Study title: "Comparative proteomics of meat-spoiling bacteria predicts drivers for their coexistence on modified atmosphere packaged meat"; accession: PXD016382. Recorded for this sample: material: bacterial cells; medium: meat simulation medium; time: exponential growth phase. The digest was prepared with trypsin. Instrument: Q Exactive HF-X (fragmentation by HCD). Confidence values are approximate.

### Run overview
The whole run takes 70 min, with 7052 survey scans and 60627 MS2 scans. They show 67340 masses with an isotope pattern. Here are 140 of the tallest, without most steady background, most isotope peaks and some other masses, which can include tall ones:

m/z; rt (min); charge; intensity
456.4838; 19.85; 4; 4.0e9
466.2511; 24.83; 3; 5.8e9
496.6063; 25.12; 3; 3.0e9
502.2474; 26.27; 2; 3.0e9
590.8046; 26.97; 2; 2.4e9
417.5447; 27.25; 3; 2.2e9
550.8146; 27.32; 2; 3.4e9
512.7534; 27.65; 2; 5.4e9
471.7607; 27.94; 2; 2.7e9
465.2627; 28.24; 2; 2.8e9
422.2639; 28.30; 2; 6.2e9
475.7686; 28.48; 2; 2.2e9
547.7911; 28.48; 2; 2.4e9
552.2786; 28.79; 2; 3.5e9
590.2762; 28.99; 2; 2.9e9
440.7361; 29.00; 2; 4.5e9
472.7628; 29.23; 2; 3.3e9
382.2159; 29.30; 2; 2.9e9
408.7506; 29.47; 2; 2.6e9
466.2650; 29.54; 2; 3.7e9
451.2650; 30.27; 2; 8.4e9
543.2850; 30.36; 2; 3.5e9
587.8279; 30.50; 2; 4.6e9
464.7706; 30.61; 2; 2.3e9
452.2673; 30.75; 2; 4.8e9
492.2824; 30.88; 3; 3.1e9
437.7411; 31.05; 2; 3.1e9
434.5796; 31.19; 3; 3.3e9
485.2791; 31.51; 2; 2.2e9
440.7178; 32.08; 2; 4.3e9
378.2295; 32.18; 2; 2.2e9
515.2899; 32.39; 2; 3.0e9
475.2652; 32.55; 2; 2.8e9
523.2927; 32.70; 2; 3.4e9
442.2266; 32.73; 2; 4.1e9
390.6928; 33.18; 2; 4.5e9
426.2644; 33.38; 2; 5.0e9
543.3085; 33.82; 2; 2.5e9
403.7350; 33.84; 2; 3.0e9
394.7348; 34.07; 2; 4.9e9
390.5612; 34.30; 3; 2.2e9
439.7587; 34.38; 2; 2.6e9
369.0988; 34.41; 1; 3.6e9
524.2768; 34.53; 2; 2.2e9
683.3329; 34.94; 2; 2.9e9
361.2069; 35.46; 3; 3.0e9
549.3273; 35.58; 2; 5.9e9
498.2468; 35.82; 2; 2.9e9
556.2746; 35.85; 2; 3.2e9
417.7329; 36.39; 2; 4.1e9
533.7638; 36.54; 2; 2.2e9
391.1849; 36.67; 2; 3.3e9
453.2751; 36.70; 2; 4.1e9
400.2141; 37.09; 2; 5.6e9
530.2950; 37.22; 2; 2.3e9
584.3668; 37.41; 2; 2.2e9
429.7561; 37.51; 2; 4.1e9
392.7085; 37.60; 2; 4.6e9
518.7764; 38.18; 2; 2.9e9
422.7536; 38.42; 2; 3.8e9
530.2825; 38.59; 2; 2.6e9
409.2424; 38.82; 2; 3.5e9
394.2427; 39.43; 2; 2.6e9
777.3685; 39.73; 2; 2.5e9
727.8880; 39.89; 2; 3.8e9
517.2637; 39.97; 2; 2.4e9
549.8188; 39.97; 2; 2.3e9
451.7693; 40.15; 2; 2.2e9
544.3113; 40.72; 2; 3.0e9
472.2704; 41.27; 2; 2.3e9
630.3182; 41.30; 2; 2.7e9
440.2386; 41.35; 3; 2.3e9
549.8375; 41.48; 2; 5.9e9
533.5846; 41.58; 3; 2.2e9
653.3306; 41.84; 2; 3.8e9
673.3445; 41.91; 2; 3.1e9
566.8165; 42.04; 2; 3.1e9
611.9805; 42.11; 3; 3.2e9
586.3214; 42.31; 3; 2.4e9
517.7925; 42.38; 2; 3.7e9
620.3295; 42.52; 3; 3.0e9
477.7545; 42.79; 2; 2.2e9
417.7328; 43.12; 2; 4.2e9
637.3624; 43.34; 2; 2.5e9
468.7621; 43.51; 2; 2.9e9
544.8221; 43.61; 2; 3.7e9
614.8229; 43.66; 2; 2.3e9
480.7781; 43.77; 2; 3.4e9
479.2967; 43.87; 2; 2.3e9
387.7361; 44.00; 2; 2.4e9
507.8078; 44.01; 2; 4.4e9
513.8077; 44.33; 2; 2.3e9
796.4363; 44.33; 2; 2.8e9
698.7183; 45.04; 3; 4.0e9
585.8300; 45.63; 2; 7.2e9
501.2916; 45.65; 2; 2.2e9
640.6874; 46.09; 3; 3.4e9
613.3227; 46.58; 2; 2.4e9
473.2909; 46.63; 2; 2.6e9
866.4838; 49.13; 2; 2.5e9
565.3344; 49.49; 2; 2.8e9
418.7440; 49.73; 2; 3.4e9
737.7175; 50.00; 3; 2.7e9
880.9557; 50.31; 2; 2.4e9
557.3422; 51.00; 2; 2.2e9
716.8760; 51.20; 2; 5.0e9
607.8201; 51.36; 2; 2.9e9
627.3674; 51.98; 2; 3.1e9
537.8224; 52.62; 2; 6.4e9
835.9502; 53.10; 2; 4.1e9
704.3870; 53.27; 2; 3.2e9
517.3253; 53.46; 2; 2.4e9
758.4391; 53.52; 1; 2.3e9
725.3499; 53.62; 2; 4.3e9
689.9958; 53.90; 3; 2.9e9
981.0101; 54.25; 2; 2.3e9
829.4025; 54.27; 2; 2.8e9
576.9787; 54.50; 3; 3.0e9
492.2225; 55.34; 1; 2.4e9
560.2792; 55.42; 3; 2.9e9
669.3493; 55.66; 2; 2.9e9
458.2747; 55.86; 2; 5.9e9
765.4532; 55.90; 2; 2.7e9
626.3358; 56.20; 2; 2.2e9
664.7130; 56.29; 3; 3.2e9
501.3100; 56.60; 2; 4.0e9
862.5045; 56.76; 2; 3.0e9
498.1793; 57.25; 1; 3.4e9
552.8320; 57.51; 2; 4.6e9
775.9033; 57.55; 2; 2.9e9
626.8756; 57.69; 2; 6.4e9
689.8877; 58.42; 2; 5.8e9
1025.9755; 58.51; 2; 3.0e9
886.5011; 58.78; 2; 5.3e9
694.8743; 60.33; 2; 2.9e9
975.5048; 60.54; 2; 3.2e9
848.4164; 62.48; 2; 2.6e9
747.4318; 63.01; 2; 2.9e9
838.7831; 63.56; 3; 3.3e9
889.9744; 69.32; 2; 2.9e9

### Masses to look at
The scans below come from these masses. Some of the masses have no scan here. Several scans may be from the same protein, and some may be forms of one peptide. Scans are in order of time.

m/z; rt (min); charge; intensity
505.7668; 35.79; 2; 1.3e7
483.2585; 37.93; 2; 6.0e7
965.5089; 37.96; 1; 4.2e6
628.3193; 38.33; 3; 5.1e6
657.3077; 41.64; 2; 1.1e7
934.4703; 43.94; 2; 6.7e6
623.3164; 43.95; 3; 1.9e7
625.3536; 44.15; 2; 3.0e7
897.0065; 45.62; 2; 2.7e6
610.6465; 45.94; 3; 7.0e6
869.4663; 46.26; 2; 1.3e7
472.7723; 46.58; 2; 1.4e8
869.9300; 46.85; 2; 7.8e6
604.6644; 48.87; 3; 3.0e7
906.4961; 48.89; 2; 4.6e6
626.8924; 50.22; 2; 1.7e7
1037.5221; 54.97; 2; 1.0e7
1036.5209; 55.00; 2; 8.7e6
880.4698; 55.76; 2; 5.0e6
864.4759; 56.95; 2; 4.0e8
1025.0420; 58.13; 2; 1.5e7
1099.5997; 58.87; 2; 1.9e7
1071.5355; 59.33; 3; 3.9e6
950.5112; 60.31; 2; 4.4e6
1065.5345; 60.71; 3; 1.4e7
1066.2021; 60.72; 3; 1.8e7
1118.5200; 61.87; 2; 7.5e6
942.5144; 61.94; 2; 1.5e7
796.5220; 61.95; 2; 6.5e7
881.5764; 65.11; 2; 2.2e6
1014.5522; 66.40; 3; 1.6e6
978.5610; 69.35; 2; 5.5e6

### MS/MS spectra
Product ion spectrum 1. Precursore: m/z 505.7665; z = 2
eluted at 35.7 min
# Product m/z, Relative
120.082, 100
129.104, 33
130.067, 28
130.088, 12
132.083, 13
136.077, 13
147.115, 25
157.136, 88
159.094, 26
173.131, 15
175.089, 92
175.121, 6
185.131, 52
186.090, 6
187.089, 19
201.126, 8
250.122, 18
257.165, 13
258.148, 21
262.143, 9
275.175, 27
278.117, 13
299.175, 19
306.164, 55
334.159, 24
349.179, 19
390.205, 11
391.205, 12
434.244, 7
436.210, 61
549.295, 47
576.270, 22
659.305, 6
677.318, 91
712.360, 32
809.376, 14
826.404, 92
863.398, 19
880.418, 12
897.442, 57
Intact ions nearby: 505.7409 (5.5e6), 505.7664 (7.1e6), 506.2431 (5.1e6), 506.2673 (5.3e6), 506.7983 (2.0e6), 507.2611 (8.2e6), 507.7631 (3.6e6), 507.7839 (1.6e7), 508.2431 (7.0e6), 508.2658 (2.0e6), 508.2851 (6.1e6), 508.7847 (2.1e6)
Ions assigned:
  129.104 y1-H2O
  130.088 y1-NH3
  136.077 imm(Y)
  147.115 y1
  157.136 a2
  173.131 internal LS-CO
  185.131 b2
  186.090 internal AN
  201.126 internal LS
  250.122 internal NY-CO
  262.143 y2
  278.117 internal NY
  299.175 b3
  349.179 y3
  391.205 internal NYL
  436.210 y4
  549.295 y5
  712.360 y6
  809.376 y7-NH3
  826.404 y7
  880.418 y8-NH3
  897.442 y8
Putative IDs:
- LANYLSSDK | confident, 99%
From: Extracellular solute-binding protein (C122C_0553, A0A9Q3XTF9)
Apparently also in the isolation window: FWTADDQK (2+), giving y2 275.175, b2 334.159, y3 390.205, y5 576.270, y6 677.318, y7 863.398

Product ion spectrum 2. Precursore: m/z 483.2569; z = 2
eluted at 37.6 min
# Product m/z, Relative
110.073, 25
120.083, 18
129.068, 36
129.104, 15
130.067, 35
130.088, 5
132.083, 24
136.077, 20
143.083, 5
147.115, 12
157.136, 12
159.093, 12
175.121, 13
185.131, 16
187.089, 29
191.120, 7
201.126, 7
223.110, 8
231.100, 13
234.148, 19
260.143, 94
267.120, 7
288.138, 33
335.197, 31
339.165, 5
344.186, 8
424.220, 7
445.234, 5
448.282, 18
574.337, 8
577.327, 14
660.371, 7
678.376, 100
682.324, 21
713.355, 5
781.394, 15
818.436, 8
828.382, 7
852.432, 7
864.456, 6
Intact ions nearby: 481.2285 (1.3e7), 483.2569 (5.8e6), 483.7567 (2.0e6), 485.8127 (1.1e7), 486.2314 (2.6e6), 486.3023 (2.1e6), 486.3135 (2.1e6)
Ions assigned:
  129.104 y1-H2O
  130.088 y1-NH3
  147.115 y1
  159.093 imm(W)
  231.100 internal TE
  234.148 y2
  260.143 a2
  288.138 b2
  335.197 y3
  344.186 internal TEL
  424.220 y7-NH3++
  445.234 internal TELT
  448.282 y4
  577.327 y5
  660.371 y6-H2O
  678.376 y6
  864.456 y7
Putative IDs:
- TWTELTSK | confident, 99%
From: Extracellular solute-binding protein (C122C_0553, A0A9Q3XTF9)

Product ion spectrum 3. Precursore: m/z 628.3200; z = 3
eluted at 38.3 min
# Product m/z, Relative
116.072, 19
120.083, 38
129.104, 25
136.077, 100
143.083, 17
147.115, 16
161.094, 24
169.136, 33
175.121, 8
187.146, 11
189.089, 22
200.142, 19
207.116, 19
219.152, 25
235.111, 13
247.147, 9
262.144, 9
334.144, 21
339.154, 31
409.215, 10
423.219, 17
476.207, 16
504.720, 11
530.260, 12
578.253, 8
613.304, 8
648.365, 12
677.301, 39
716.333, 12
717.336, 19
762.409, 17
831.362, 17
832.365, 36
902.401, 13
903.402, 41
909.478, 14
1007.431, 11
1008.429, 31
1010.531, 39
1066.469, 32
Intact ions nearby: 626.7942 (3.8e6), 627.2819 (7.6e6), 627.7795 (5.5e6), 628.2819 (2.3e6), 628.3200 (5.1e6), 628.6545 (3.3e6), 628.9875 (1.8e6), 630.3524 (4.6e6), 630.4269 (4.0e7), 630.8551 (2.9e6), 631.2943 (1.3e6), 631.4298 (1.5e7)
Ions assigned:
  120.083 imm(F)
  129.104 y1-H2O
  147.115 y1
  200.142 b2
  339.154 b6++
  530.260 b5
  613.304 b6-CH4SO
  648.365 y6
  677.301 b6
  762.409 y7
  909.478 y8
  1010.531 y9
Putative IDs:
- KASENM[Oxidation]PVTFNGTTELK | confident, 99%
From: Membrane protein (C122C_0986, A0A9Q3SYQ0)
Apparently also in the isolation window: STYADGSYFDK (2+), giving b2 189.089, y2 262.144, y3 409.215, y6 716.333, y7 831.362, y8 902.401

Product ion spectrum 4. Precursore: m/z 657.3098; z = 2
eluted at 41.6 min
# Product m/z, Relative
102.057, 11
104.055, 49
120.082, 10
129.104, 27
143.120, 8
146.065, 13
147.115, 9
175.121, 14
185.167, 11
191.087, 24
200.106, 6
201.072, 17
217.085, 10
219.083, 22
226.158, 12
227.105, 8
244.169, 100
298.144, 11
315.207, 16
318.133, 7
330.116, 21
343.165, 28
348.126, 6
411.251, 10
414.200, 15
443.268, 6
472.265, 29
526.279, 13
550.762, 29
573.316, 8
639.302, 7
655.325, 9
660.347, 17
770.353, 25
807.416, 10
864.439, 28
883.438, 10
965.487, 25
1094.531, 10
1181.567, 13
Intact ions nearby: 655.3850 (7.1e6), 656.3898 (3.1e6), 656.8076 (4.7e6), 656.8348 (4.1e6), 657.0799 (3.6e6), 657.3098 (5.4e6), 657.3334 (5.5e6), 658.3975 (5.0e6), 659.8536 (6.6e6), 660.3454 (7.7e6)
Ions assigned:
  102.057 imm(E)
  104.055 imm(M)
  120.082 imm(F)
  129.104 y1-H2O
  147.115 y1
  191.087 a2
  201.072 b2-H2O
  217.085 internal SE
  219.083 b2
  226.158 y2-H2O
  244.169 y2
  318.133 internal SET
  330.116 b3-H2O
  348.126 b3
  472.265 y4
  573.316 y5
  660.347 y6
  807.416 y7
  864.439 y8
  965.487 y9
  1094.531 y10
  1181.567 y11
Putative IDs:
- MSETGFSTPMPK selected as M+1 | confident, 99%
From: Extracellular solute-binding protein (C122C_0553, A0A9Q3XTF9)

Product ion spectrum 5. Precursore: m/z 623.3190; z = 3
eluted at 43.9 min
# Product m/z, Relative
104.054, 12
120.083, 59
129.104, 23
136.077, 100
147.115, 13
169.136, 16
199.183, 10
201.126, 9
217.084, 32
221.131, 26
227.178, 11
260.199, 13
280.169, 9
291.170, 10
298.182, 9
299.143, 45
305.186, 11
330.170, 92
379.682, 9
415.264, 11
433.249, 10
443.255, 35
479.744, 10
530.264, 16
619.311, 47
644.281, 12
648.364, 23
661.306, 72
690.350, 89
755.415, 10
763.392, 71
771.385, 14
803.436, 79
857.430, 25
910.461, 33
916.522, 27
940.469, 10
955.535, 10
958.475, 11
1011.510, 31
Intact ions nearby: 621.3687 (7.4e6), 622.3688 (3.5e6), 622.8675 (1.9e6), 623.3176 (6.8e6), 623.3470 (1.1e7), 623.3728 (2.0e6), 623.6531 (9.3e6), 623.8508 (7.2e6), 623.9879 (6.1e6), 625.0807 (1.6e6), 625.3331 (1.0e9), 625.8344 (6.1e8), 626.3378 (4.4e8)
Compared with scan 3, this peptide measures about 15.00 Da lighter. Recurring here: that scan's b5, y1 and y6.
Ions assigned:
  104.054 imm(M)
  120.083 imm(F)
  129.104 y1-H2O
  147.115 y1
  260.199 y2
  280.169 internal PVT-H2O
  298.182 internal PVT
  379.682 b7++
  479.744 b9++
  530.264 b5
  644.281 b6-NH3
  648.364 y6
  661.306 b6
  763.392 y7
  857.430 b8
  910.461 y8
  940.469 b9-H2O
  958.475 b9
  1011.510 y9
Putative IDs:
- KASENMPVTFN[Deamidated]GTTELK | confident, 99%
From: Membrane protein (C122C_0986, A0A9Q3SYQ0)

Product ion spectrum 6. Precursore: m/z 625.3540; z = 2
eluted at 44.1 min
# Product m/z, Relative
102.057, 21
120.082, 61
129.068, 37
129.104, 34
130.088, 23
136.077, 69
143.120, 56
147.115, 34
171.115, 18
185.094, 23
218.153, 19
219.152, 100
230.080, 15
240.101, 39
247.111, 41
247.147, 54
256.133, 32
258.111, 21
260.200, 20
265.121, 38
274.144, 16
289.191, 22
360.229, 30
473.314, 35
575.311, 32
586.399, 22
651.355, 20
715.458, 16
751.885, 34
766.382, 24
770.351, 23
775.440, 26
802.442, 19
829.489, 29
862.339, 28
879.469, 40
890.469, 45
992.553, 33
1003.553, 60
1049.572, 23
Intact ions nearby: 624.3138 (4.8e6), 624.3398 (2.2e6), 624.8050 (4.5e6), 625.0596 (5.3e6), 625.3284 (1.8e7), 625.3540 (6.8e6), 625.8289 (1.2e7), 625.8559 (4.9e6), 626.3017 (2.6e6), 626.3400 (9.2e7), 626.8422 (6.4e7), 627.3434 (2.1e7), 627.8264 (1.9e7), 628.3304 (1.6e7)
Ions assigned:
  120.082 imm(F)
  129.104 y1-H2O
  130.088 y1-NH3
  147.115 y1
  219.152 a2
  247.147 b2
  260.200 y2
  360.229 b3
  775.440 y7
  890.469 y8
  1003.553 y9
Putative IDs:
- FVIDTTGQQLK | confident, 99%
From: Tagatose-6-phosphate kinase (pfkB, A0AB35FZ10)
Apparently also in the isolation window: EQYNEILAAAK (2+), giving y2 218.153, b2 258.111, y3 289.191, y5 473.314, y6 586.399, y8 829.489, y9 992.553

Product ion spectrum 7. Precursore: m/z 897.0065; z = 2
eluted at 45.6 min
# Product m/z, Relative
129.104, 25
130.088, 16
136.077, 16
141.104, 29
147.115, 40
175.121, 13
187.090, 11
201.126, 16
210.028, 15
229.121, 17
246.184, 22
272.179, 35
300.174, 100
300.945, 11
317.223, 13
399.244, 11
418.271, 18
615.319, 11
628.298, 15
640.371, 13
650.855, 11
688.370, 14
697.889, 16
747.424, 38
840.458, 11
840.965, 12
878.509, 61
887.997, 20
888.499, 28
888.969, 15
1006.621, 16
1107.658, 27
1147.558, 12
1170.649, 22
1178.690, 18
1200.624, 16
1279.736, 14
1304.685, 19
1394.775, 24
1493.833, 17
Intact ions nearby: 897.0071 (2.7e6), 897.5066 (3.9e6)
Ions assigned:
  129.104 y1-H2O
  130.088 y1-NH3
  136.077 imm(Y)
  147.115 y1
  201.126 internal VT
  246.184 y2
  272.179 a2
  300.174 b2
  317.223 y3
  399.244 b3
  418.271 y4
  615.319 b5
  640.371 y12++
  688.370 b12++
  697.889 y13++
  747.424 y14++
  840.458 y15++
  840.965 y15++ 13C
  878.509 y8
  887.997 precursor-H2O++
  888.499 precursor-NH3++
  1107.658 y10
  1178.690 y11
  1279.736 y12
  1394.775 y13
  1493.833 y14
Putative IDs:
- LWVDTATKPTYVTAVK | confident, 99%
From: Extracellular solute-binding protein (C122C_0553, A0A9Q3XTF9)

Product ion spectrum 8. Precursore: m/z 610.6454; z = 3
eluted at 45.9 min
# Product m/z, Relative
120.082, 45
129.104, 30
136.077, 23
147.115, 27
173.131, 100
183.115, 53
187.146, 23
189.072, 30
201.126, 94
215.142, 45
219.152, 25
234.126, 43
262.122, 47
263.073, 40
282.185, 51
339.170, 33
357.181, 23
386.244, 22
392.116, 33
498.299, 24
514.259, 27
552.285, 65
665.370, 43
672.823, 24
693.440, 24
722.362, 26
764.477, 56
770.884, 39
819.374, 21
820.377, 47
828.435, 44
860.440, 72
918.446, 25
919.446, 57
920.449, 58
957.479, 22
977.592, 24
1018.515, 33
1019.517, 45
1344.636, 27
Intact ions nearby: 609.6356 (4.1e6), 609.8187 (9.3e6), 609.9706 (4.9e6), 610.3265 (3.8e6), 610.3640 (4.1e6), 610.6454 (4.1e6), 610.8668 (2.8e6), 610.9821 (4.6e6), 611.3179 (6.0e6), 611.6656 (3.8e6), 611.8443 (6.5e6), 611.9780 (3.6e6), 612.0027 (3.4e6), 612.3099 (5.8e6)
Ions assigned:
  129.104 y1-H2O
  136.077 imm(Y)
  147.115 y1
  173.131 a2
  183.115 b2-H2O
  201.126 b2
  672.823 y11++
  770.884 y13-H2O++
  1344.636 y11
Putative IDs:
- ISATLSGPWSYNDYKK | tentative, 60%
- none of these | tentative, 40%
From: Extracellular solute-binding protein (C122C_0553, A0A9Q3XTF9), if the peptide is right

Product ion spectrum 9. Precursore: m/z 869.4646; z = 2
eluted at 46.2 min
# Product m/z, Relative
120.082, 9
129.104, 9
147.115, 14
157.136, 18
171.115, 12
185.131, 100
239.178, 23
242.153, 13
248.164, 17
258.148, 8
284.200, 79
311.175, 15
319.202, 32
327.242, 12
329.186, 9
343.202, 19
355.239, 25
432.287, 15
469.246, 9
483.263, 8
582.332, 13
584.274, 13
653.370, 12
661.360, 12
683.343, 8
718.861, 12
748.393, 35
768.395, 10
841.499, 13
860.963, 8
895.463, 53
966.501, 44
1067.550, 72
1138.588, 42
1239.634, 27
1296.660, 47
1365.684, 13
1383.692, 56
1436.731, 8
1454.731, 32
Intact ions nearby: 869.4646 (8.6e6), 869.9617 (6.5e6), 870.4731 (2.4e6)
Ions assigned:
  120.082 imm(F)
  129.104 y1-H2O
  147.115 y1
  157.136 a2
  171.115 internal AV
  185.131 b2
  242.153 internal AVA
  248.164 y2
  258.148 internal VAS
  284.200 b3
  319.202 y3
  327.242 a4
  329.186 internal AVAS
  355.239 b4
  432.287 y4
  582.332 b7-H2O
  653.370 b8-H2O
  661.360 y6
  683.343 y14-H2O++
  718.861 y15-H2O++
  748.393 y7
  768.395 y16-H2O++
  895.463 y8
  966.501 y9
  1067.550 y10
  1138.588 y11
  1239.634 y12
  1296.660 y13
  1365.684 y14-H2O
  1383.692 y14
  1436.731 y15-H2O
  1454.731 y15
Putative IDs:
- IAVASGTATAFSNDIATK | confident, 99%
From: Tagatose-6-phosphate kinase (pfkB, A0AB35FZ10)

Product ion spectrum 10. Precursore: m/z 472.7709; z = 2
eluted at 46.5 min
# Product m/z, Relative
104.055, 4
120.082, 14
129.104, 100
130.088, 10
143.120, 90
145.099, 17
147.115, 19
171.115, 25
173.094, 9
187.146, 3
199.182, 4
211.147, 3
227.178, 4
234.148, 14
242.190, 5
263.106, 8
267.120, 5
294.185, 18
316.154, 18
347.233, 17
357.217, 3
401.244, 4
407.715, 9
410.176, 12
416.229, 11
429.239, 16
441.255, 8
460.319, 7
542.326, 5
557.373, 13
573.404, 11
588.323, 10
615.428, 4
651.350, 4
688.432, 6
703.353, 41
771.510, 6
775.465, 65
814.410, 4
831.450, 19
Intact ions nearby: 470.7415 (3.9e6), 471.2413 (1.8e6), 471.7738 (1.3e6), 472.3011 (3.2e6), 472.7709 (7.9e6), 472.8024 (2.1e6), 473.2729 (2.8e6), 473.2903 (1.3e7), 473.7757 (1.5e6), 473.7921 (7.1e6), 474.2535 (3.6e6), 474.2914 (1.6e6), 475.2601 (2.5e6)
Ions assigned:
  120.082 imm(F)
  129.104 y1-H2O
  130.088 y1-NH3
  147.115 y1
  242.190 b2
  294.185 y2
  357.217 b3
  407.715 y6-NH3++
  410.176 internal DFF
  416.229 y6++
  441.255 y3
  588.323 y4
  703.353 y5
  831.450 y6
Putative IDs:
- LKDFFFK | confident, 99%
From: Membrane protein (C122C_0986, A0A9Q3SYQ0)
Apparently also in the isolation window: AVSDLLLSK (2+), giving b2 171.115, y2 234.148, y3 347.233, y4 460.319, y5 573.404, y6 688.432, y7 775.465

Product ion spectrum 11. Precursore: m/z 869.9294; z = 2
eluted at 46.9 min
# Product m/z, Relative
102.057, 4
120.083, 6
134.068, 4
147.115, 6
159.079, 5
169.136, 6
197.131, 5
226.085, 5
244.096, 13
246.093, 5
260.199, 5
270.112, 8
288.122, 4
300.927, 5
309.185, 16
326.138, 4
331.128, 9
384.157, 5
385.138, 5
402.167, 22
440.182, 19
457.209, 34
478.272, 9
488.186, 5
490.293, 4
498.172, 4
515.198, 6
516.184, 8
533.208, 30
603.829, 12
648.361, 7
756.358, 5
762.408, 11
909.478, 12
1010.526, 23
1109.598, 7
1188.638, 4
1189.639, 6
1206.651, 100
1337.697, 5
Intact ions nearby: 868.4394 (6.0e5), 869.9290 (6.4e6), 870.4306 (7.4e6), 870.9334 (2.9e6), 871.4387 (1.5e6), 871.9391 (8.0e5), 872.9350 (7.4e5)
Compared with scan 5, this peptide measures about 129.09 Da lighter. Recurring here: that scan's y1, y2 and y6.
Ions assigned:
  102.057 imm(E)
  120.083 imm(F)
  147.115 y1
  159.079 b2
  169.136 internal PV-CO
  197.131 internal PV
  226.085 internal EN-H2O
  244.096 internal EN
  246.093 internal NM
  260.199 y2
  270.112 b3-H2O
  288.122 b3
  331.128 internal SEN
  384.157 b4-H2O
  385.138 b4-NH3
  402.167 b4
  490.293 y4
  515.198 b5-H2O
  516.184 b5-NH3
  533.208 b5
  603.829 y11++
  648.361 y6
  762.408 y7
  909.478 y8
  1010.526 y9
  1109.598 y10
  1188.638 y11-H2O
  1206.651 y11
  1337.697 y12
Putative IDs:
- ASENMPVTFNGTTELK | confident, 99%
From: Membrane protein (C122C_0986, A0A9Q3SYQ0)

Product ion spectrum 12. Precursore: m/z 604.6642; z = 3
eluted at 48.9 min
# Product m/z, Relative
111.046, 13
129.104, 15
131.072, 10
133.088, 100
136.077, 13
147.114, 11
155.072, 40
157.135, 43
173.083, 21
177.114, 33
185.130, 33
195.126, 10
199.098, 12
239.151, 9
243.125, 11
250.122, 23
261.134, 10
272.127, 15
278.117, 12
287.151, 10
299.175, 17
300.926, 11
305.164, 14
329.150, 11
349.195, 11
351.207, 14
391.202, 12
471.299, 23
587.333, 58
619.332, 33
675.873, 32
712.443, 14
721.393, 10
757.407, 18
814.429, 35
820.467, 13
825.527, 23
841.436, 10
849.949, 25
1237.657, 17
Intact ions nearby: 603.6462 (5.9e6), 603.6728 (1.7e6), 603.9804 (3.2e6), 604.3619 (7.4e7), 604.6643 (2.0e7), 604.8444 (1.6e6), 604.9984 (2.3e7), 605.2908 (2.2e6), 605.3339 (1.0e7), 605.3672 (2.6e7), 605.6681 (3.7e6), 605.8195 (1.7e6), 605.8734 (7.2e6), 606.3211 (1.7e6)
Relative to scan 1, the neutral mass is about 801.45 Da heavier. Shared peaks include scan 1's b2, b3 and y1. Moved by the same mass: that scan's y4 to 1237.657 (y11 here).
Ions assigned:
  129.104 y1-H2O
  136.077 imm(Y)
  147.114 y1
  157.135 a2
  185.130 b2
  299.175 b3
  351.207 y3
  391.202 internal NYL
  619.332 y11++
  675.873 y12++
  721.393 y6
  757.407 y13++
  814.429 y14++
  820.467 y7
  841.436 y15-NH3++
  849.949 y15++
  1237.657 y11
Putative IDs:
- LANYLSSDKVQELGFK | confident, 99%
From: Extracellular solute-binding protein (C122C_0553, A0A9Q3XTF9)

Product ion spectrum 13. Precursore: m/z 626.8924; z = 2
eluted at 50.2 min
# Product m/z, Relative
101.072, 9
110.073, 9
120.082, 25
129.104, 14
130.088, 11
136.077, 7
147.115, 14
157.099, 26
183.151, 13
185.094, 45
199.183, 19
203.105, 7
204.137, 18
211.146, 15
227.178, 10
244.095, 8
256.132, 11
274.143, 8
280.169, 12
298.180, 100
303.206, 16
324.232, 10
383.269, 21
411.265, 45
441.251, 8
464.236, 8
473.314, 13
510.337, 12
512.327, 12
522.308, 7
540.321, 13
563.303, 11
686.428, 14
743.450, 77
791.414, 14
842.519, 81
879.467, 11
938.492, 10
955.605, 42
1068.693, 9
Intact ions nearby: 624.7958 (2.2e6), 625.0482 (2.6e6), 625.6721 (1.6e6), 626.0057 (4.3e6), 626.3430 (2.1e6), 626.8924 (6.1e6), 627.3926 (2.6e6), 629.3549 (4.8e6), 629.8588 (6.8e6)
Ions assigned:
  129.104 y1-H2O
  130.088 y1-NH3
  147.115 y1
  157.099 a2
  183.151 internal PI-CO
  185.094 b2
  199.183 internal II-CO
  204.137 y2
  211.146 internal PI
  227.178 internal II
  280.169 b3-H2O
  298.180 b3
  303.206 y3
  324.232 internal PII
  383.269 a4
  411.265 b4
  473.314 y5
  510.337 b5
  686.428 y8
  743.450 y9
  842.519 y10
  955.605 y11
  1068.693 y12
Putative IDs:
- SPIIVGGGVGLVGK | confident, 99%
From: Membrane protein (C122C_0986, A0A9Q3SYQ0)

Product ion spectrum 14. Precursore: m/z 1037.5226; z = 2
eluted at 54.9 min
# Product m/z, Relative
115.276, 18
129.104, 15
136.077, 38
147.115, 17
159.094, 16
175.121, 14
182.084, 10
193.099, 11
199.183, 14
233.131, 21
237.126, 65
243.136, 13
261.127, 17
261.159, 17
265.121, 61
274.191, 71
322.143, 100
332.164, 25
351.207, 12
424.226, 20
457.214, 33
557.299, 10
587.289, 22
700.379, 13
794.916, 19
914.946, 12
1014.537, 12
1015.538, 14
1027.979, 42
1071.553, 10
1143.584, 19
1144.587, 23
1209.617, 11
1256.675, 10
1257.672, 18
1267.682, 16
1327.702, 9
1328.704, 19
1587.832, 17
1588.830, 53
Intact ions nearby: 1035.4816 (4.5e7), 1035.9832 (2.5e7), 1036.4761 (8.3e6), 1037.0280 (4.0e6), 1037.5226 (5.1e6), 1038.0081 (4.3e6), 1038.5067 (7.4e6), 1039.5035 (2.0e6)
Ions assigned:
  129.104 y1-H2O
  136.077 imm(Y)
  147.115 y1
  233.131 internal YP-CO
  237.126 a2
  243.136 internal IE
  261.127 internal YP
  261.159 y2
  265.121 b2
  322.143 b3
  332.164 internal PYA
  424.226 y3
  587.289 y4
  700.379 y5
  1014.537 y8
  1015.538 y8 13C
  1143.584 y9
  1144.587 y9 13C
  1256.675 y10
  1257.672 y10 13C
  1327.702 y11
  1328.704 y11 13C
  1587.832 y13
  1588.830 y13 13C
Putative IDs:
- TYGYPYAIESQVLYYNK selected as M+2 | confident, 99%
From: Extracellular solute-binding protein (C122C_0553, A0A9Q3XTF9)

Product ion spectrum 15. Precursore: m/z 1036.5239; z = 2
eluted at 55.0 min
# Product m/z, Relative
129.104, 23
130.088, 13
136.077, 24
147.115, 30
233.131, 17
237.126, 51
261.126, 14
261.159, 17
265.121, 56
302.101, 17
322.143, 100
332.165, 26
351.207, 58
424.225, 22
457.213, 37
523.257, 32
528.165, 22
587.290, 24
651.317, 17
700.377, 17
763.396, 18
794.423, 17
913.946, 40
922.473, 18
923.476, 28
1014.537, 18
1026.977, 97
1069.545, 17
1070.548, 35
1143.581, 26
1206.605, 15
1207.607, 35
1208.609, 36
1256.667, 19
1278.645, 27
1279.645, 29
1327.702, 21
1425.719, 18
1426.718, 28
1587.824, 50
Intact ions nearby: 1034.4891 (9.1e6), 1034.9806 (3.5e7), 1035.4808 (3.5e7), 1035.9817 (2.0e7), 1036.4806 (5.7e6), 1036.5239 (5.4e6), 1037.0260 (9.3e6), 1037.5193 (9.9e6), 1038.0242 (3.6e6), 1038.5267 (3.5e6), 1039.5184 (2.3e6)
Ions assigned:
  129.104 y1-H2O
  130.088 y1-NH3
  136.077 imm(Y)
  147.115 y1
  233.131 internal YP-CO
  237.126 a2
  261.126 internal YP
  261.159 y2
  265.121 b2
  322.143 b3
  332.165 internal PYA
  424.225 y3
  587.290 y4
  700.377 y5
  794.423 y13++
  1014.537 y8
  1143.581 y9
  1256.667 y10
  1327.702 y11
  1587.824 y13
Putative IDs:
- TYGYPYAIESQVLYYNK | fairly confident, 90%
From: Extracellular solute-binding protein (C122C_0553, A0A9Q3XTF9)

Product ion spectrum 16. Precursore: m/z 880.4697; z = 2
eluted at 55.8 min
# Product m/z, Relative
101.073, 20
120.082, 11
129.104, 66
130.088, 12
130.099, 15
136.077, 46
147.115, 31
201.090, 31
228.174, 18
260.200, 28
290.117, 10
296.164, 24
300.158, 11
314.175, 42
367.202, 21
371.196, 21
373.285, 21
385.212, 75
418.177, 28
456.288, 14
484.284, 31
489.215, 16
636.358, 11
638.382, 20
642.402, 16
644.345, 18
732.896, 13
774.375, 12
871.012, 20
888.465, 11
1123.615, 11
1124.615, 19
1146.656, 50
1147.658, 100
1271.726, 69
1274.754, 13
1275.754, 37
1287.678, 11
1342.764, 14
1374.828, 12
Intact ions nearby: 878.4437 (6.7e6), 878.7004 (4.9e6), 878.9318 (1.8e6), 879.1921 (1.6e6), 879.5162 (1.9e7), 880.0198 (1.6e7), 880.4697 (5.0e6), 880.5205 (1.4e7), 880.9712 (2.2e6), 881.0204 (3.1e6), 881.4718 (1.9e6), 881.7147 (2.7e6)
Ions assigned:
  101.073 imm(Q)
  120.082 imm(F)
  290.117 b2
  418.177 b3
  489.215 b4
  642.402 y6
  1271.726 y12
  1342.764 y13
Putative IDs:
- W[Dioxidation]AQAPTGFLNPVTGIR | tentative, 40%
- none of these | tentative, 60%
From: Membrane protein (C122C_0986, A0A9Q3SYQ0), if the peptide is right

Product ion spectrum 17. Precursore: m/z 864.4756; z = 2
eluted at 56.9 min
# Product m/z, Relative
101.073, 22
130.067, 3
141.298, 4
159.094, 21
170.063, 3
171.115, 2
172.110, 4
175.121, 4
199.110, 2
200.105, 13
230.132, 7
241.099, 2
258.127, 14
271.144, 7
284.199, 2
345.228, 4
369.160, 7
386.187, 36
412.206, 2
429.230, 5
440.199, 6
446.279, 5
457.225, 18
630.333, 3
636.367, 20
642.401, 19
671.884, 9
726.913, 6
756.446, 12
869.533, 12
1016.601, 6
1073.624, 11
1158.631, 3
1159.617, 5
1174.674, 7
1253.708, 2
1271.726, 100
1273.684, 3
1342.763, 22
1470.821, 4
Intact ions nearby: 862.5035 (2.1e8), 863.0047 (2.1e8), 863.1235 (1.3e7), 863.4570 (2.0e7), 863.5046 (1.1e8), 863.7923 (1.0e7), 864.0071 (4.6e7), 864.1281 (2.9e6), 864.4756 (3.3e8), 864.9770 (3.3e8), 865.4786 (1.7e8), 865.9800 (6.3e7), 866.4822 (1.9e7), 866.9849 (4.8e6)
Ions assigned:
  101.073 imm(Q)
  159.094 imm(W)
  171.115 internal GI
  172.110 internal AQ-CO
  175.121 y1
  199.110 internal PT
  200.105 internal AQ
  230.132 a2
  258.127 b2
  271.144 internal AQA
  345.228 y3
  369.160 b3-NH3
  386.187 b3
  429.230 a4
  440.199 b4-NH3
  446.279 y4
  457.225 b4
  630.333 internal PTGFLN
  636.367 y12++
  642.401 y6
  671.884 y13++
  726.913 y14-H2O++
  756.446 y7
  869.533 y8
  1016.601 y9
  1073.624 y10
  1174.674 y11
  1253.708 y12-H2O
  1271.726 y12
  1342.763 y13
  1470.821 y14
Putative IDs:
- WAQAPTGFLNPVTGIR | confident, 99%
From: Membrane protein (C122C_0986, A0A9Q3SYQ0)

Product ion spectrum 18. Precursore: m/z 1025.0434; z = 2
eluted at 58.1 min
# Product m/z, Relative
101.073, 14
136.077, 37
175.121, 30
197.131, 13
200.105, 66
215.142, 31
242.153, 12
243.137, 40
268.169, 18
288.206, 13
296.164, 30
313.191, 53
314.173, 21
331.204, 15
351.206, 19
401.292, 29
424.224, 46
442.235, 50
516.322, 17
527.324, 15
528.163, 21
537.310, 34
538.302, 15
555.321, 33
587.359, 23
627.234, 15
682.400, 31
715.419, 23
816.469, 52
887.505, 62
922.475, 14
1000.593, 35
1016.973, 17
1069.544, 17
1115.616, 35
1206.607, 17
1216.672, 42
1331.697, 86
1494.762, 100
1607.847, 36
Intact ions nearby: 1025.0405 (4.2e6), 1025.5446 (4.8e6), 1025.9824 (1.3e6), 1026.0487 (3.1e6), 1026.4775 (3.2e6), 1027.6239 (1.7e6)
Ions assigned:
  101.073 imm(Q)
  136.077 imm(Y)
  175.121 y1
  200.105 internal AQ
  215.142 a2
  242.153 internal QL
  243.137 b2
  288.206 y2
  296.164 b3-H2O
  313.191 internal LAQ
  314.173 b3
  401.292 y3
  424.224 b4-H2O
  442.235 b4
  516.322 y4
  527.324 a5
  537.310 b5-H2O
  555.321 b5
  587.359 y5
  715.419 y6
  816.469 y7
  887.505 y8
  1000.593 y9
  1115.616 y10
  1216.672 y11
  1331.697 y12
  1494.762 y13
  1607.847 y14
Putative IDs:
- ELAQLYDTDLATQADLLR | confident, 99%
From: Tagatose-6-phosphate kinase (pfkB, A0AB35FZ10)

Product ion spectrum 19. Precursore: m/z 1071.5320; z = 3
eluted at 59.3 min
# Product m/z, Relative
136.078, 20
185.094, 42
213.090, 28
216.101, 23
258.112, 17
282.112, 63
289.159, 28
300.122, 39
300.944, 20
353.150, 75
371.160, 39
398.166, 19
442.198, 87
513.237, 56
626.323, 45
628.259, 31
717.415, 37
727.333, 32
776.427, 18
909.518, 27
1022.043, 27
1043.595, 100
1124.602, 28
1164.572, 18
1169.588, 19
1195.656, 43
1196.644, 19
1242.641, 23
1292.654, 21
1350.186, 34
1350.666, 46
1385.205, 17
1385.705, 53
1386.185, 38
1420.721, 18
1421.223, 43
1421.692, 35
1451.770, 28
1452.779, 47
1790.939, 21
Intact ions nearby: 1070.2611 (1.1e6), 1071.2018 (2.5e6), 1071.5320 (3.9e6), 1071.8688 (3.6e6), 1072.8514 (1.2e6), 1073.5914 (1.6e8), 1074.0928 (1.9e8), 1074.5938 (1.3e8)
Ions assigned:
  136.078 imm(Y)
  185.094 a2
  213.090 b2
  216.101 internal SQ
  258.112 internal AAD
  282.112 b3-H2O
  300.122 b3
  353.150 b4-H2O
  371.160 b4
  442.198 b5
  513.237 b6
  626.323 y5
  628.259 b7
  727.333 b8
  909.518 y8
  1022.043 y19++
  1124.602 y10
  1195.656 y11
  1242.641 y22++
  1385.205 y25++
  1385.705 y25++ 13C
  1420.721 y26++
  1421.223 y26++ 13C
  1452.779 y14
  1790.939 y17-H2O
Putative IDs:
- DPSAAADVFM[Oxidation]FPHDQIGSLASQGLIYQSTK selected as M+2 | fairly confident, 85%
- DPSAAADVFM[Oxidation]FPHDQ[Deamidated]IGSLASQGLIYQSTK selected as M+1 | doubtful, 5%
From: Extracellular solute-binding protein (C122C_0553, A0A9Q3XTF9)

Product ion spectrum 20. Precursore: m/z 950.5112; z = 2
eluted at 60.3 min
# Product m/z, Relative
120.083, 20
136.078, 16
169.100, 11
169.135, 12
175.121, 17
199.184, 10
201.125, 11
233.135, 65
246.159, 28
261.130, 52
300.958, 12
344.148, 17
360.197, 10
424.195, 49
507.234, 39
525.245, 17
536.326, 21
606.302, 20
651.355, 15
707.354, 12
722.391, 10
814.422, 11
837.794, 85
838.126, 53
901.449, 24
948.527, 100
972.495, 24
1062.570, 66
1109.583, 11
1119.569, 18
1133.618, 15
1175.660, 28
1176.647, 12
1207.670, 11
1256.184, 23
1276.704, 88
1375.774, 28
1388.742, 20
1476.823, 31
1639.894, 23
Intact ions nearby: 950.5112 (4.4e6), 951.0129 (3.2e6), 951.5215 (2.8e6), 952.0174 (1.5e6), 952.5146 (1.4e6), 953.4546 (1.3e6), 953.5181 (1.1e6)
Ions assigned:
  120.083 imm(F)
  136.078 imm(Y)
  175.121 y1
  201.125 internal TV
  233.135 a2
  261.130 b2
  360.197 b3-CH4SO
  424.195 b3
  507.234 b4-H2O
  525.245 b4
  536.326 y4
  606.302 b5-H2O
  651.355 y5
  707.354 b6-H2O
  948.527 y8
  1062.570 y9
  1175.660 y10
  1276.704 y11
  1375.774 y12
  1476.823 y13
  1639.894 y14
Putative IDs:
- M[Oxidation]IYTVTLNPSLDFITR | confident, 99%
From: Tagatose-6-phosphate kinase (pfkB, A0AB35FZ10)

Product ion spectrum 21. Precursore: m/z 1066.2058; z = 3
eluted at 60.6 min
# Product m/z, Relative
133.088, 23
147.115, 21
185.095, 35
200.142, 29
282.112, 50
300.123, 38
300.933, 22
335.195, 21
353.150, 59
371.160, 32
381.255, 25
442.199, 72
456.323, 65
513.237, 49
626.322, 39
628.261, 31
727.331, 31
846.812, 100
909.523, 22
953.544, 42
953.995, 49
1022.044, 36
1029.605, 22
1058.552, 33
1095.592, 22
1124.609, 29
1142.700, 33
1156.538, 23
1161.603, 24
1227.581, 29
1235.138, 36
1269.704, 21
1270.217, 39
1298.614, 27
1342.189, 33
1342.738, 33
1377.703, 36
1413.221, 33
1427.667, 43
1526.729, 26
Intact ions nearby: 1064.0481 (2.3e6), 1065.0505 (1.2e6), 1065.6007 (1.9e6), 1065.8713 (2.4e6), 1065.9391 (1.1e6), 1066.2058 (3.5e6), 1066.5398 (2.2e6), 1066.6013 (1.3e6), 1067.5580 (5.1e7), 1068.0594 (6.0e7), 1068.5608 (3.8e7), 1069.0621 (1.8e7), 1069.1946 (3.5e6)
Ions assigned:
  147.115 y1
  185.095 a2
  282.112 b3-H2O
  300.123 b3
  335.195 y3
  353.150 b4-H2O
  371.160 b4
  442.199 b5
  513.237 b6
  626.322 y5
  628.261 b7
  727.331 b8
  909.523 y8
  1022.044 y19++
  1124.609 y10
Putative IDs:
- DPSAAADVFMFPHDQIGSLASQGLIYQSTK selected as M+2 | leaning, 80%
- DPSAAADVFMFPHDQ[Deamidated]IGSLASQGLIYQSTK selected as M+1 | doubtful, 5%
From: Extracellular solute-binding protein (C122C_0553, A0A9Q3XTF9)

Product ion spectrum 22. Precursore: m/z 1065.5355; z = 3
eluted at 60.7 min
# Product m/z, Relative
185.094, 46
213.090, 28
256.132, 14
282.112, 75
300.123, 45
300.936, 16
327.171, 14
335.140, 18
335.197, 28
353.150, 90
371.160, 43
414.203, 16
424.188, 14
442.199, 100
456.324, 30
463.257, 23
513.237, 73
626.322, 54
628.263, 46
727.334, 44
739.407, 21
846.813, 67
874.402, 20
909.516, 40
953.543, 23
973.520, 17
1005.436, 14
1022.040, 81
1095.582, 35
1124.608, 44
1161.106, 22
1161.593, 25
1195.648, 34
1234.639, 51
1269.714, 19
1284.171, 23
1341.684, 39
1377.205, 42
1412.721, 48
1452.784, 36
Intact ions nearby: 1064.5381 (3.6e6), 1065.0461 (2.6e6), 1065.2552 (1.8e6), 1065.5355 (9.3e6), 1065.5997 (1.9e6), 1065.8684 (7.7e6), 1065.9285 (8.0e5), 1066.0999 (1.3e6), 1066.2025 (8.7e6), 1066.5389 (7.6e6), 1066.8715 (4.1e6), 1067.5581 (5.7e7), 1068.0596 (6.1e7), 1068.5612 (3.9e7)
Ions assigned:
  185.094 a2
  213.090 b2
  256.132 internal PSA
  282.112 b3-H2O
  300.123 b3
  327.171 internal PSAA
  335.197 y3
  353.150 b4-H2O
  371.160 b4
  414.203 a5
  424.188 b5-H2O
  442.199 b5
  463.257 y4
  513.237 b6
  626.322 y5
  628.263 b7
  727.334 b8
  739.407 y6
  874.402 b9
  909.516 y8
  973.520 y18++
  1022.040 y19++
  1095.582 y20++
  1124.608 y10
  1161.106 y21++
  1195.648 y11
  1234.639 y22++
  1284.171 y23++
  1341.684 y24++
  1377.205 y25++
  1412.721 y26++
  1452.784 y14
Putative IDs:
- DPSAAADVFMFPHDQIGSLASQGLIYQSTK | confident, 99%
From: Extracellular solute-binding protein (C122C_0553, A0A9Q3XTF9)

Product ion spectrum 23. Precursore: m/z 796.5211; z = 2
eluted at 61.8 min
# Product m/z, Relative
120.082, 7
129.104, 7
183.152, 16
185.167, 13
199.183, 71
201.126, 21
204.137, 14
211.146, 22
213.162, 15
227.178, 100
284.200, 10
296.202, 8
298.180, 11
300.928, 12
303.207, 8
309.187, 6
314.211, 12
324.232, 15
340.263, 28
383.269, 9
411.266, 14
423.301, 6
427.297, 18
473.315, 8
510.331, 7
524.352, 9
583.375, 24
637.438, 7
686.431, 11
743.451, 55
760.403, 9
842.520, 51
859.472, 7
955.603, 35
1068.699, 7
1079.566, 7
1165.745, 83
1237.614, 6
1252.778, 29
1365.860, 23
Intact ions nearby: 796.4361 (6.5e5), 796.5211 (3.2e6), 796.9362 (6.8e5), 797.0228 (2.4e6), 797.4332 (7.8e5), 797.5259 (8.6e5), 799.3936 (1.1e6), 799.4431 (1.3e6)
Against scan 13, the neutral mass is about 339.26 Da heavier. Shared peaks include that scan's y2, y3, y5, y8, y9, y10, y11 and y12. Moved by the same mass: scan 13's b2 to 524.352 (b5 here), b3 to 637.438 (b6 here).
Ions assigned:
  129.104 y1-H2O
  183.152 internal PI-CO
  185.167 internal IV-CO
  199.183 a2
  201.126 internal LS
  204.137 y2
  211.146 internal PI
  213.162 internal IV
  227.178 b2
  296.202 internal ILS-H2O
  298.180 internal LSP
  303.207 y3
  314.211 internal ILS
  324.232 internal PII
  340.263 b3
  383.269 internal IIVG
  411.266 internal ILSP
  423.301 internal PIIV
  427.297 b4
  473.315 y5
  524.352 b5
  583.375 y13++
  637.438 b6
  686.431 y8
  743.451 y9
  842.520 y10
  955.603 y11
  1068.699 y12
  1165.745 y13
  1252.778 y14
  1365.860 y15
Putative IDs:
- IILSPIIVGGGVGLVGK | confident, 99%
From: Membrane protein (C122C_0986, A0A9Q3SYQ0)

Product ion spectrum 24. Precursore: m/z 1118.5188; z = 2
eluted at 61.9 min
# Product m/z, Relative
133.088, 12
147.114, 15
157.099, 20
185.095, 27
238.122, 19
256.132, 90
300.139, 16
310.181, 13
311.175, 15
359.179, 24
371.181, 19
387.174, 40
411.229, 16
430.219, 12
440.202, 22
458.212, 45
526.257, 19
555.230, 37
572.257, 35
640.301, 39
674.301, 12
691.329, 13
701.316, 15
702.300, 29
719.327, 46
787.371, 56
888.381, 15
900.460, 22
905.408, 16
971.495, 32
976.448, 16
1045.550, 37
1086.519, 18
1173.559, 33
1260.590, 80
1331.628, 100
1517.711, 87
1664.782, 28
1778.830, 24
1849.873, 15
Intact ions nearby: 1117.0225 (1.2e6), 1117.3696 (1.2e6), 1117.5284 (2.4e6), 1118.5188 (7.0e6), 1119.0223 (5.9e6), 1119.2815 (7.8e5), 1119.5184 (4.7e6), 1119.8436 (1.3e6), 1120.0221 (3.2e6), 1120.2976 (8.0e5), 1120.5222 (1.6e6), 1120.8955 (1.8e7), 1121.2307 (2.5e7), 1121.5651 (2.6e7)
Ions assigned:
  147.114 y1
  157.099 a2
  185.095 b2
  238.122 b3-H2O
  256.132 b3
  300.139 internal PAM
  310.181 y2
  359.179 a4
  371.181 internal PAMA
  387.174 b4
  411.229 y3
  430.219 a5
  440.202 b5-H2O
  458.212 b5
  526.257 y4
  555.230 b6-NH3
  572.257 b6
  640.301 y5
  691.329 a7
  701.316 b7-H2O
  702.300 b7-NH3
  719.327 b7
  787.371 y6
  888.381 b8-NH3
  900.460 y7
  905.408 b8
  971.495 y8
  976.448 b9
  1086.519 y9
  1173.559 y10
  1260.590 y11
  1331.628 y12
  1517.711 y13
  1664.782 y14
  1778.830 y15
  1849.873 y16
Putative IDs:
- SPAMANFWASSDALFNDTYK | confident, 99%
From: Extracellular solute-binding protein (C122C_0553, A0A9Q3XTF9)

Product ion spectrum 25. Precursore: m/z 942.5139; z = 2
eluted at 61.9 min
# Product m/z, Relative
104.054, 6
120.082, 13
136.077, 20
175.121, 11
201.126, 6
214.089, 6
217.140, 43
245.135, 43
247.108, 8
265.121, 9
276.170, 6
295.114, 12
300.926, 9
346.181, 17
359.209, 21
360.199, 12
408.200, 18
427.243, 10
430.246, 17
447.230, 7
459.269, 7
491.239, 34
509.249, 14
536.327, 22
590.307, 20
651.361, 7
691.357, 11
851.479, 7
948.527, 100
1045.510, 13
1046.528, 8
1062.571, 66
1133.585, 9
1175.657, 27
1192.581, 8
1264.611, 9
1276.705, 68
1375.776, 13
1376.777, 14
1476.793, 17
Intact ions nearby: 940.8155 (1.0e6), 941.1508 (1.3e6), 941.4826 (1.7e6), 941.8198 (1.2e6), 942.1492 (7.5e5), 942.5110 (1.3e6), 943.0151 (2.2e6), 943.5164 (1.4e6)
Relative to scan 20, the neutral mass is about 15.99 Da lighter. Shared peaks include scan 20's y1, y4, y8, y9, y10, y11 and y12. Moved by the same mass: that scan's b2 to 245.135, b3 to 408.200, b4 to 509.249.
Ions assigned:
  104.054 imm(M)
  120.082 imm(F)
  136.077 imm(Y)
  175.121 y1
  201.126 internal TV
  217.140 a2
  245.135 b2
  265.121 internal YT
  276.170 y2
  408.200 b3
  491.239 b4-H2O
  509.249 b4
  536.327 y4
  590.307 b5-H2O
  691.357 b6-H2O
  851.479 y7
  948.527 y8
  1062.571 y9
  1175.657 y10
  1276.705 y11
  1375.776 y12
  1376.777 y12 13C
Putative IDs:
- MIYTVTLNPSLDFITR | confident, 99%
From: Tagatose-6-phosphate kinase (pfkB, A0AB35FZ10)

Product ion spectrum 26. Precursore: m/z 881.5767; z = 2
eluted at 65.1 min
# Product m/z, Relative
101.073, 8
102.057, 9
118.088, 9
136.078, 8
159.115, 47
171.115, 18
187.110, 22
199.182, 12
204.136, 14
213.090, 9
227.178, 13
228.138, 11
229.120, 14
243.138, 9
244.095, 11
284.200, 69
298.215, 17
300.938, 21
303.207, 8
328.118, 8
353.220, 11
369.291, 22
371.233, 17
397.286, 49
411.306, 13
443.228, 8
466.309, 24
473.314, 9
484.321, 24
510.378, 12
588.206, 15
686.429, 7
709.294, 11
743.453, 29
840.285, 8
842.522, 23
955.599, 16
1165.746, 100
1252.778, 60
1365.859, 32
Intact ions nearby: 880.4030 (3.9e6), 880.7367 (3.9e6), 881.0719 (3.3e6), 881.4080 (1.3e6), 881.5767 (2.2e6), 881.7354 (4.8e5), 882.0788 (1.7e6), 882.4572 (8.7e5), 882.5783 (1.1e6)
Relative to scan 23, the neutral mass is about 170.11 Da heavier. Shared peaks include that scan's y5, y8, y9, y10, y11, y13, y14 and y15. Moved by the same mass: scan 23's b2 to 397.286 (b4 here), b3 to 510.378 (b5 here).
Ions assigned:
  171.115 b2
  187.110 y2-NH3
  199.182 internal II-CO
  204.136 y2
  227.178 internal II
  284.200 b3
  298.215 internal AII
  303.207 y3
  369.291 a4
  397.286 b4
  473.314 y5
  510.378 b5
  686.429 y8
  743.453 y9
  842.522 y10
  955.599 y11
  1165.746 y13
  1252.778 y14
  1365.859 y15
Putative IDs:
- VAIILSPIIVGGGVGLVGK | confident, 99%
From: Membrane protein (C122C_0986, A0A9Q3SYQ0)

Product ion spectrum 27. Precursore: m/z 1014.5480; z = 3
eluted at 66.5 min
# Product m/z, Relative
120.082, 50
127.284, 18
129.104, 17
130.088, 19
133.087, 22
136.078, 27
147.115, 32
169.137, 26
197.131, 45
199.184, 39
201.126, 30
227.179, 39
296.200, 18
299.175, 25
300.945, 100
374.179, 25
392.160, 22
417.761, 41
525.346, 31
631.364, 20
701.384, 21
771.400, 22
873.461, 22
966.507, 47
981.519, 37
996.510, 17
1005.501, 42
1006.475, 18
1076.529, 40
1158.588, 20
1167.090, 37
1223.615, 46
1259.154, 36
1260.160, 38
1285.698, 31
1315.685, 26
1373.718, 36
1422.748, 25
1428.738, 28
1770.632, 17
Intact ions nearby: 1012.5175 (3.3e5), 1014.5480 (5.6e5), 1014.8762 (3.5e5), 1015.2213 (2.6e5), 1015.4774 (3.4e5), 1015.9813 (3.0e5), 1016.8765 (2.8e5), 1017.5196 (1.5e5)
Ions assigned:
  120.082 imm(F)
  199.184 a2
  227.179 b2
  299.175 internal LGQ
  525.346 b5
  631.364 y5
  771.400 y14++
  873.461 y16++
  966.507 y17++
  1158.588 y21-NH3++
  1167.090 y21++
  1223.615 y22++
  1259.154 y23++
  1315.685 y24++
  1428.738 y13
Putative IDs:
- LLGQLAIDNTAWGFLGGFTGQHLQNTLR | fairly confident, 90%
From: Tagatose-6-phosphate kinase (pfkB, A0AB35FZ10)

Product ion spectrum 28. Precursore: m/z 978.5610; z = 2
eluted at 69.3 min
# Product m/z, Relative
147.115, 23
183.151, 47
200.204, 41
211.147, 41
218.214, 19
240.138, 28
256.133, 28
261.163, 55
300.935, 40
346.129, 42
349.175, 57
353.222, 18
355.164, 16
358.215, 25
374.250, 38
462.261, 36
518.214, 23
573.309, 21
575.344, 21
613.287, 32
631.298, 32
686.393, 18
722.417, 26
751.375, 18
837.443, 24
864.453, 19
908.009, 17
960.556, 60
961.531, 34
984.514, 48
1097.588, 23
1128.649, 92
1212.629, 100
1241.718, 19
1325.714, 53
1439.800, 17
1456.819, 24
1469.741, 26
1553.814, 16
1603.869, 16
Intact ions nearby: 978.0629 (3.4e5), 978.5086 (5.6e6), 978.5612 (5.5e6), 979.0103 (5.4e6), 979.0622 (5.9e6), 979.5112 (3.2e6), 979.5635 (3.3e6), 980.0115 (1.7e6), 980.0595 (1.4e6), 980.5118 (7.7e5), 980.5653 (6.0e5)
Ions assigned:
  147.115 y1
  240.138 b3
  353.222 b4
  1128.649 y10
  1241.718 y11
  1439.800 y13-NH3
  1456.819 y13
  1603.869 y14
Putative IDs:
- AAPIFSQLPDMLIEALVK | fairly confident, 90%
From: Crp/Fnr family transcriptional regulator (KII88_06200, A0AB35FZP1)

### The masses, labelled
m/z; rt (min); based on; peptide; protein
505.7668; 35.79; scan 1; LANYLSSDK; Extracellular solute-binding protein (A0A9Q3XTF9)
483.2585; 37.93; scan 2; TWTELTSK; Extracellular solute-binding protein (A0A9Q3XTF9)
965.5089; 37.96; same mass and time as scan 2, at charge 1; TWTELTSK; Extracellular solute-binding protein (A0A9Q3XTF9)
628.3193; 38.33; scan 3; KASENM[Oxidation]PVTFNGTTELK; Membrane protein (A0A9Q3SYQ0)
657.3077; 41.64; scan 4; MSETGFSTPMPK selected as M+1; Extracellular solute-binding protein (A0A9Q3XTF9)
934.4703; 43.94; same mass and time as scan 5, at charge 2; KASENMPVTFN[Deamidated]GTTELK; Membrane protein (A0A9Q3SYQ0)
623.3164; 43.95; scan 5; KASENMPVTFN[Deamidated]GTTELK; Membrane protein (A0A9Q3SYQ0)
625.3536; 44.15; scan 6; FVIDTTGQQLK; pfkB
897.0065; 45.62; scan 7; LWVDTATKPTYVTAVK; Extracellular solute-binding protein (A0A9Q3XTF9)
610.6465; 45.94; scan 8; ISATLSGPWSYNDYKK (uncertain); Extracellular solute-binding protein (A0A9Q3XTF9), if the peptide is right
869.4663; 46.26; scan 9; IAVASGTATAFSNDIATK; pfkB
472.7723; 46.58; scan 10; LKDFFFK; Membrane protein (A0A9Q3SYQ0)
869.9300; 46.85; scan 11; ASENMPVTFNGTTELK; Membrane protein (A0A9Q3SYQ0)
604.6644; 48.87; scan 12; LANYLSSDKVQELGFK; Extracellular solute-binding protein (A0A9Q3XTF9)
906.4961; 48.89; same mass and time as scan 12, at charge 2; LANYLSSDKVQELGFK; Extracellular solute-binding protein (A0A9Q3XTF9)
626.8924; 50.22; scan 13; SPIIVGGGVGLVGK; Membrane protein (A0A9Q3SYQ0)
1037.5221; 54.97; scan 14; TYGYPYAIESQVLYYNK selected as M+2; Extracellular solute-binding protein (A0A9Q3XTF9)
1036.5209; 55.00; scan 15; TYGYPYAIESQVLYYNK; Extracellular solute-binding protein (A0A9Q3XTF9)
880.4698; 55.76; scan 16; W[Dioxidation]AQAPTGFLNPVTGIR (only a guess); Membrane protein (A0A9Q3SYQ0), if the peptide is right
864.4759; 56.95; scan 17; WAQAPTGFLNPVTGIR; Membrane protein (A0A9Q3SYQ0)
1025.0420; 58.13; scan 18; ELAQLYDTDLATQADLLR; pfkB
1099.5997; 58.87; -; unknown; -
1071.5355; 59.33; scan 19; DPSAAADVFM[Oxidation]FPHDQIGSLASQGLIYQSTK selected as M+2; Extracellular solute-binding protein (A0A9Q3XTF9)
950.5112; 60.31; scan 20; M[Oxidation]IYTVTLNPSLDFITR; pfkB
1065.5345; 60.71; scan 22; DPSAAADVFMFPHDQIGSLASQGLIYQSTK; Extracellular solute-binding protein (A0A9Q3XTF9)
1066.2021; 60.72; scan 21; DPSAAADVFMFPHDQIGSLASQGLIYQSTK selected as M+2 (uncertain); Extracellular solute-binding protein (A0A9Q3XTF9)
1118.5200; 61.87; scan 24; SPAMANFWASSDALFNDTYK; Extracellular solute-binding protein (A0A9Q3XTF9)
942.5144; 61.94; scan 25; MIYTVTLNPSLDFITR; pfkB
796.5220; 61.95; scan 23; IILSPIIVGGGVGLVGK; Membrane protein (A0A9Q3SYQ0)
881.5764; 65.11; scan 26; VAIILSPIIVGGGVGLVGK; Membrane protein (A0A9Q3SYQ0)
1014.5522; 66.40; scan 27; LLGQLAIDNTAWGFLGGFTGQHLQNTLR; pfkB
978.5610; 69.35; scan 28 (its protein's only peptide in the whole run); AAPIFSQLPDMLIEALVK; Crp/Fnr family transcriptional regulator (A0AB35FZP1) (rests on one peptide)

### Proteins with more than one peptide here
- Scans 1, 2, 4, 7, 12, 14, 15, 19, 21, 22 and 24: 8 peptides of Extracellular solute-binding protein (C122C_0553, A0A9Q3XTF9). These scans cover residues 44-59, 87-116, 139-155, 165-172, 311-326 and 355-386 of its 410 residues. Scan 8 may belong here too.
- Scans 3, 5, 10, 11, 13, 17, 23 and 26: 7 peptides of Membrane protein (C122C_0986, A0A9Q3SYQ0). These scans cover residues 26-49, 132-147 and 190-208 of its 412 residues. Scan 16 may belong here too.
- Scans 6, 9, 18, 20, 25 and 27: 5 peptides of Tagatose-6-phosphate kinase (pfkB, A0AB35FZ10). These scans cover residues 1-16, 45-72, 158-168, 184-201 and 271-288 of its 303 residues.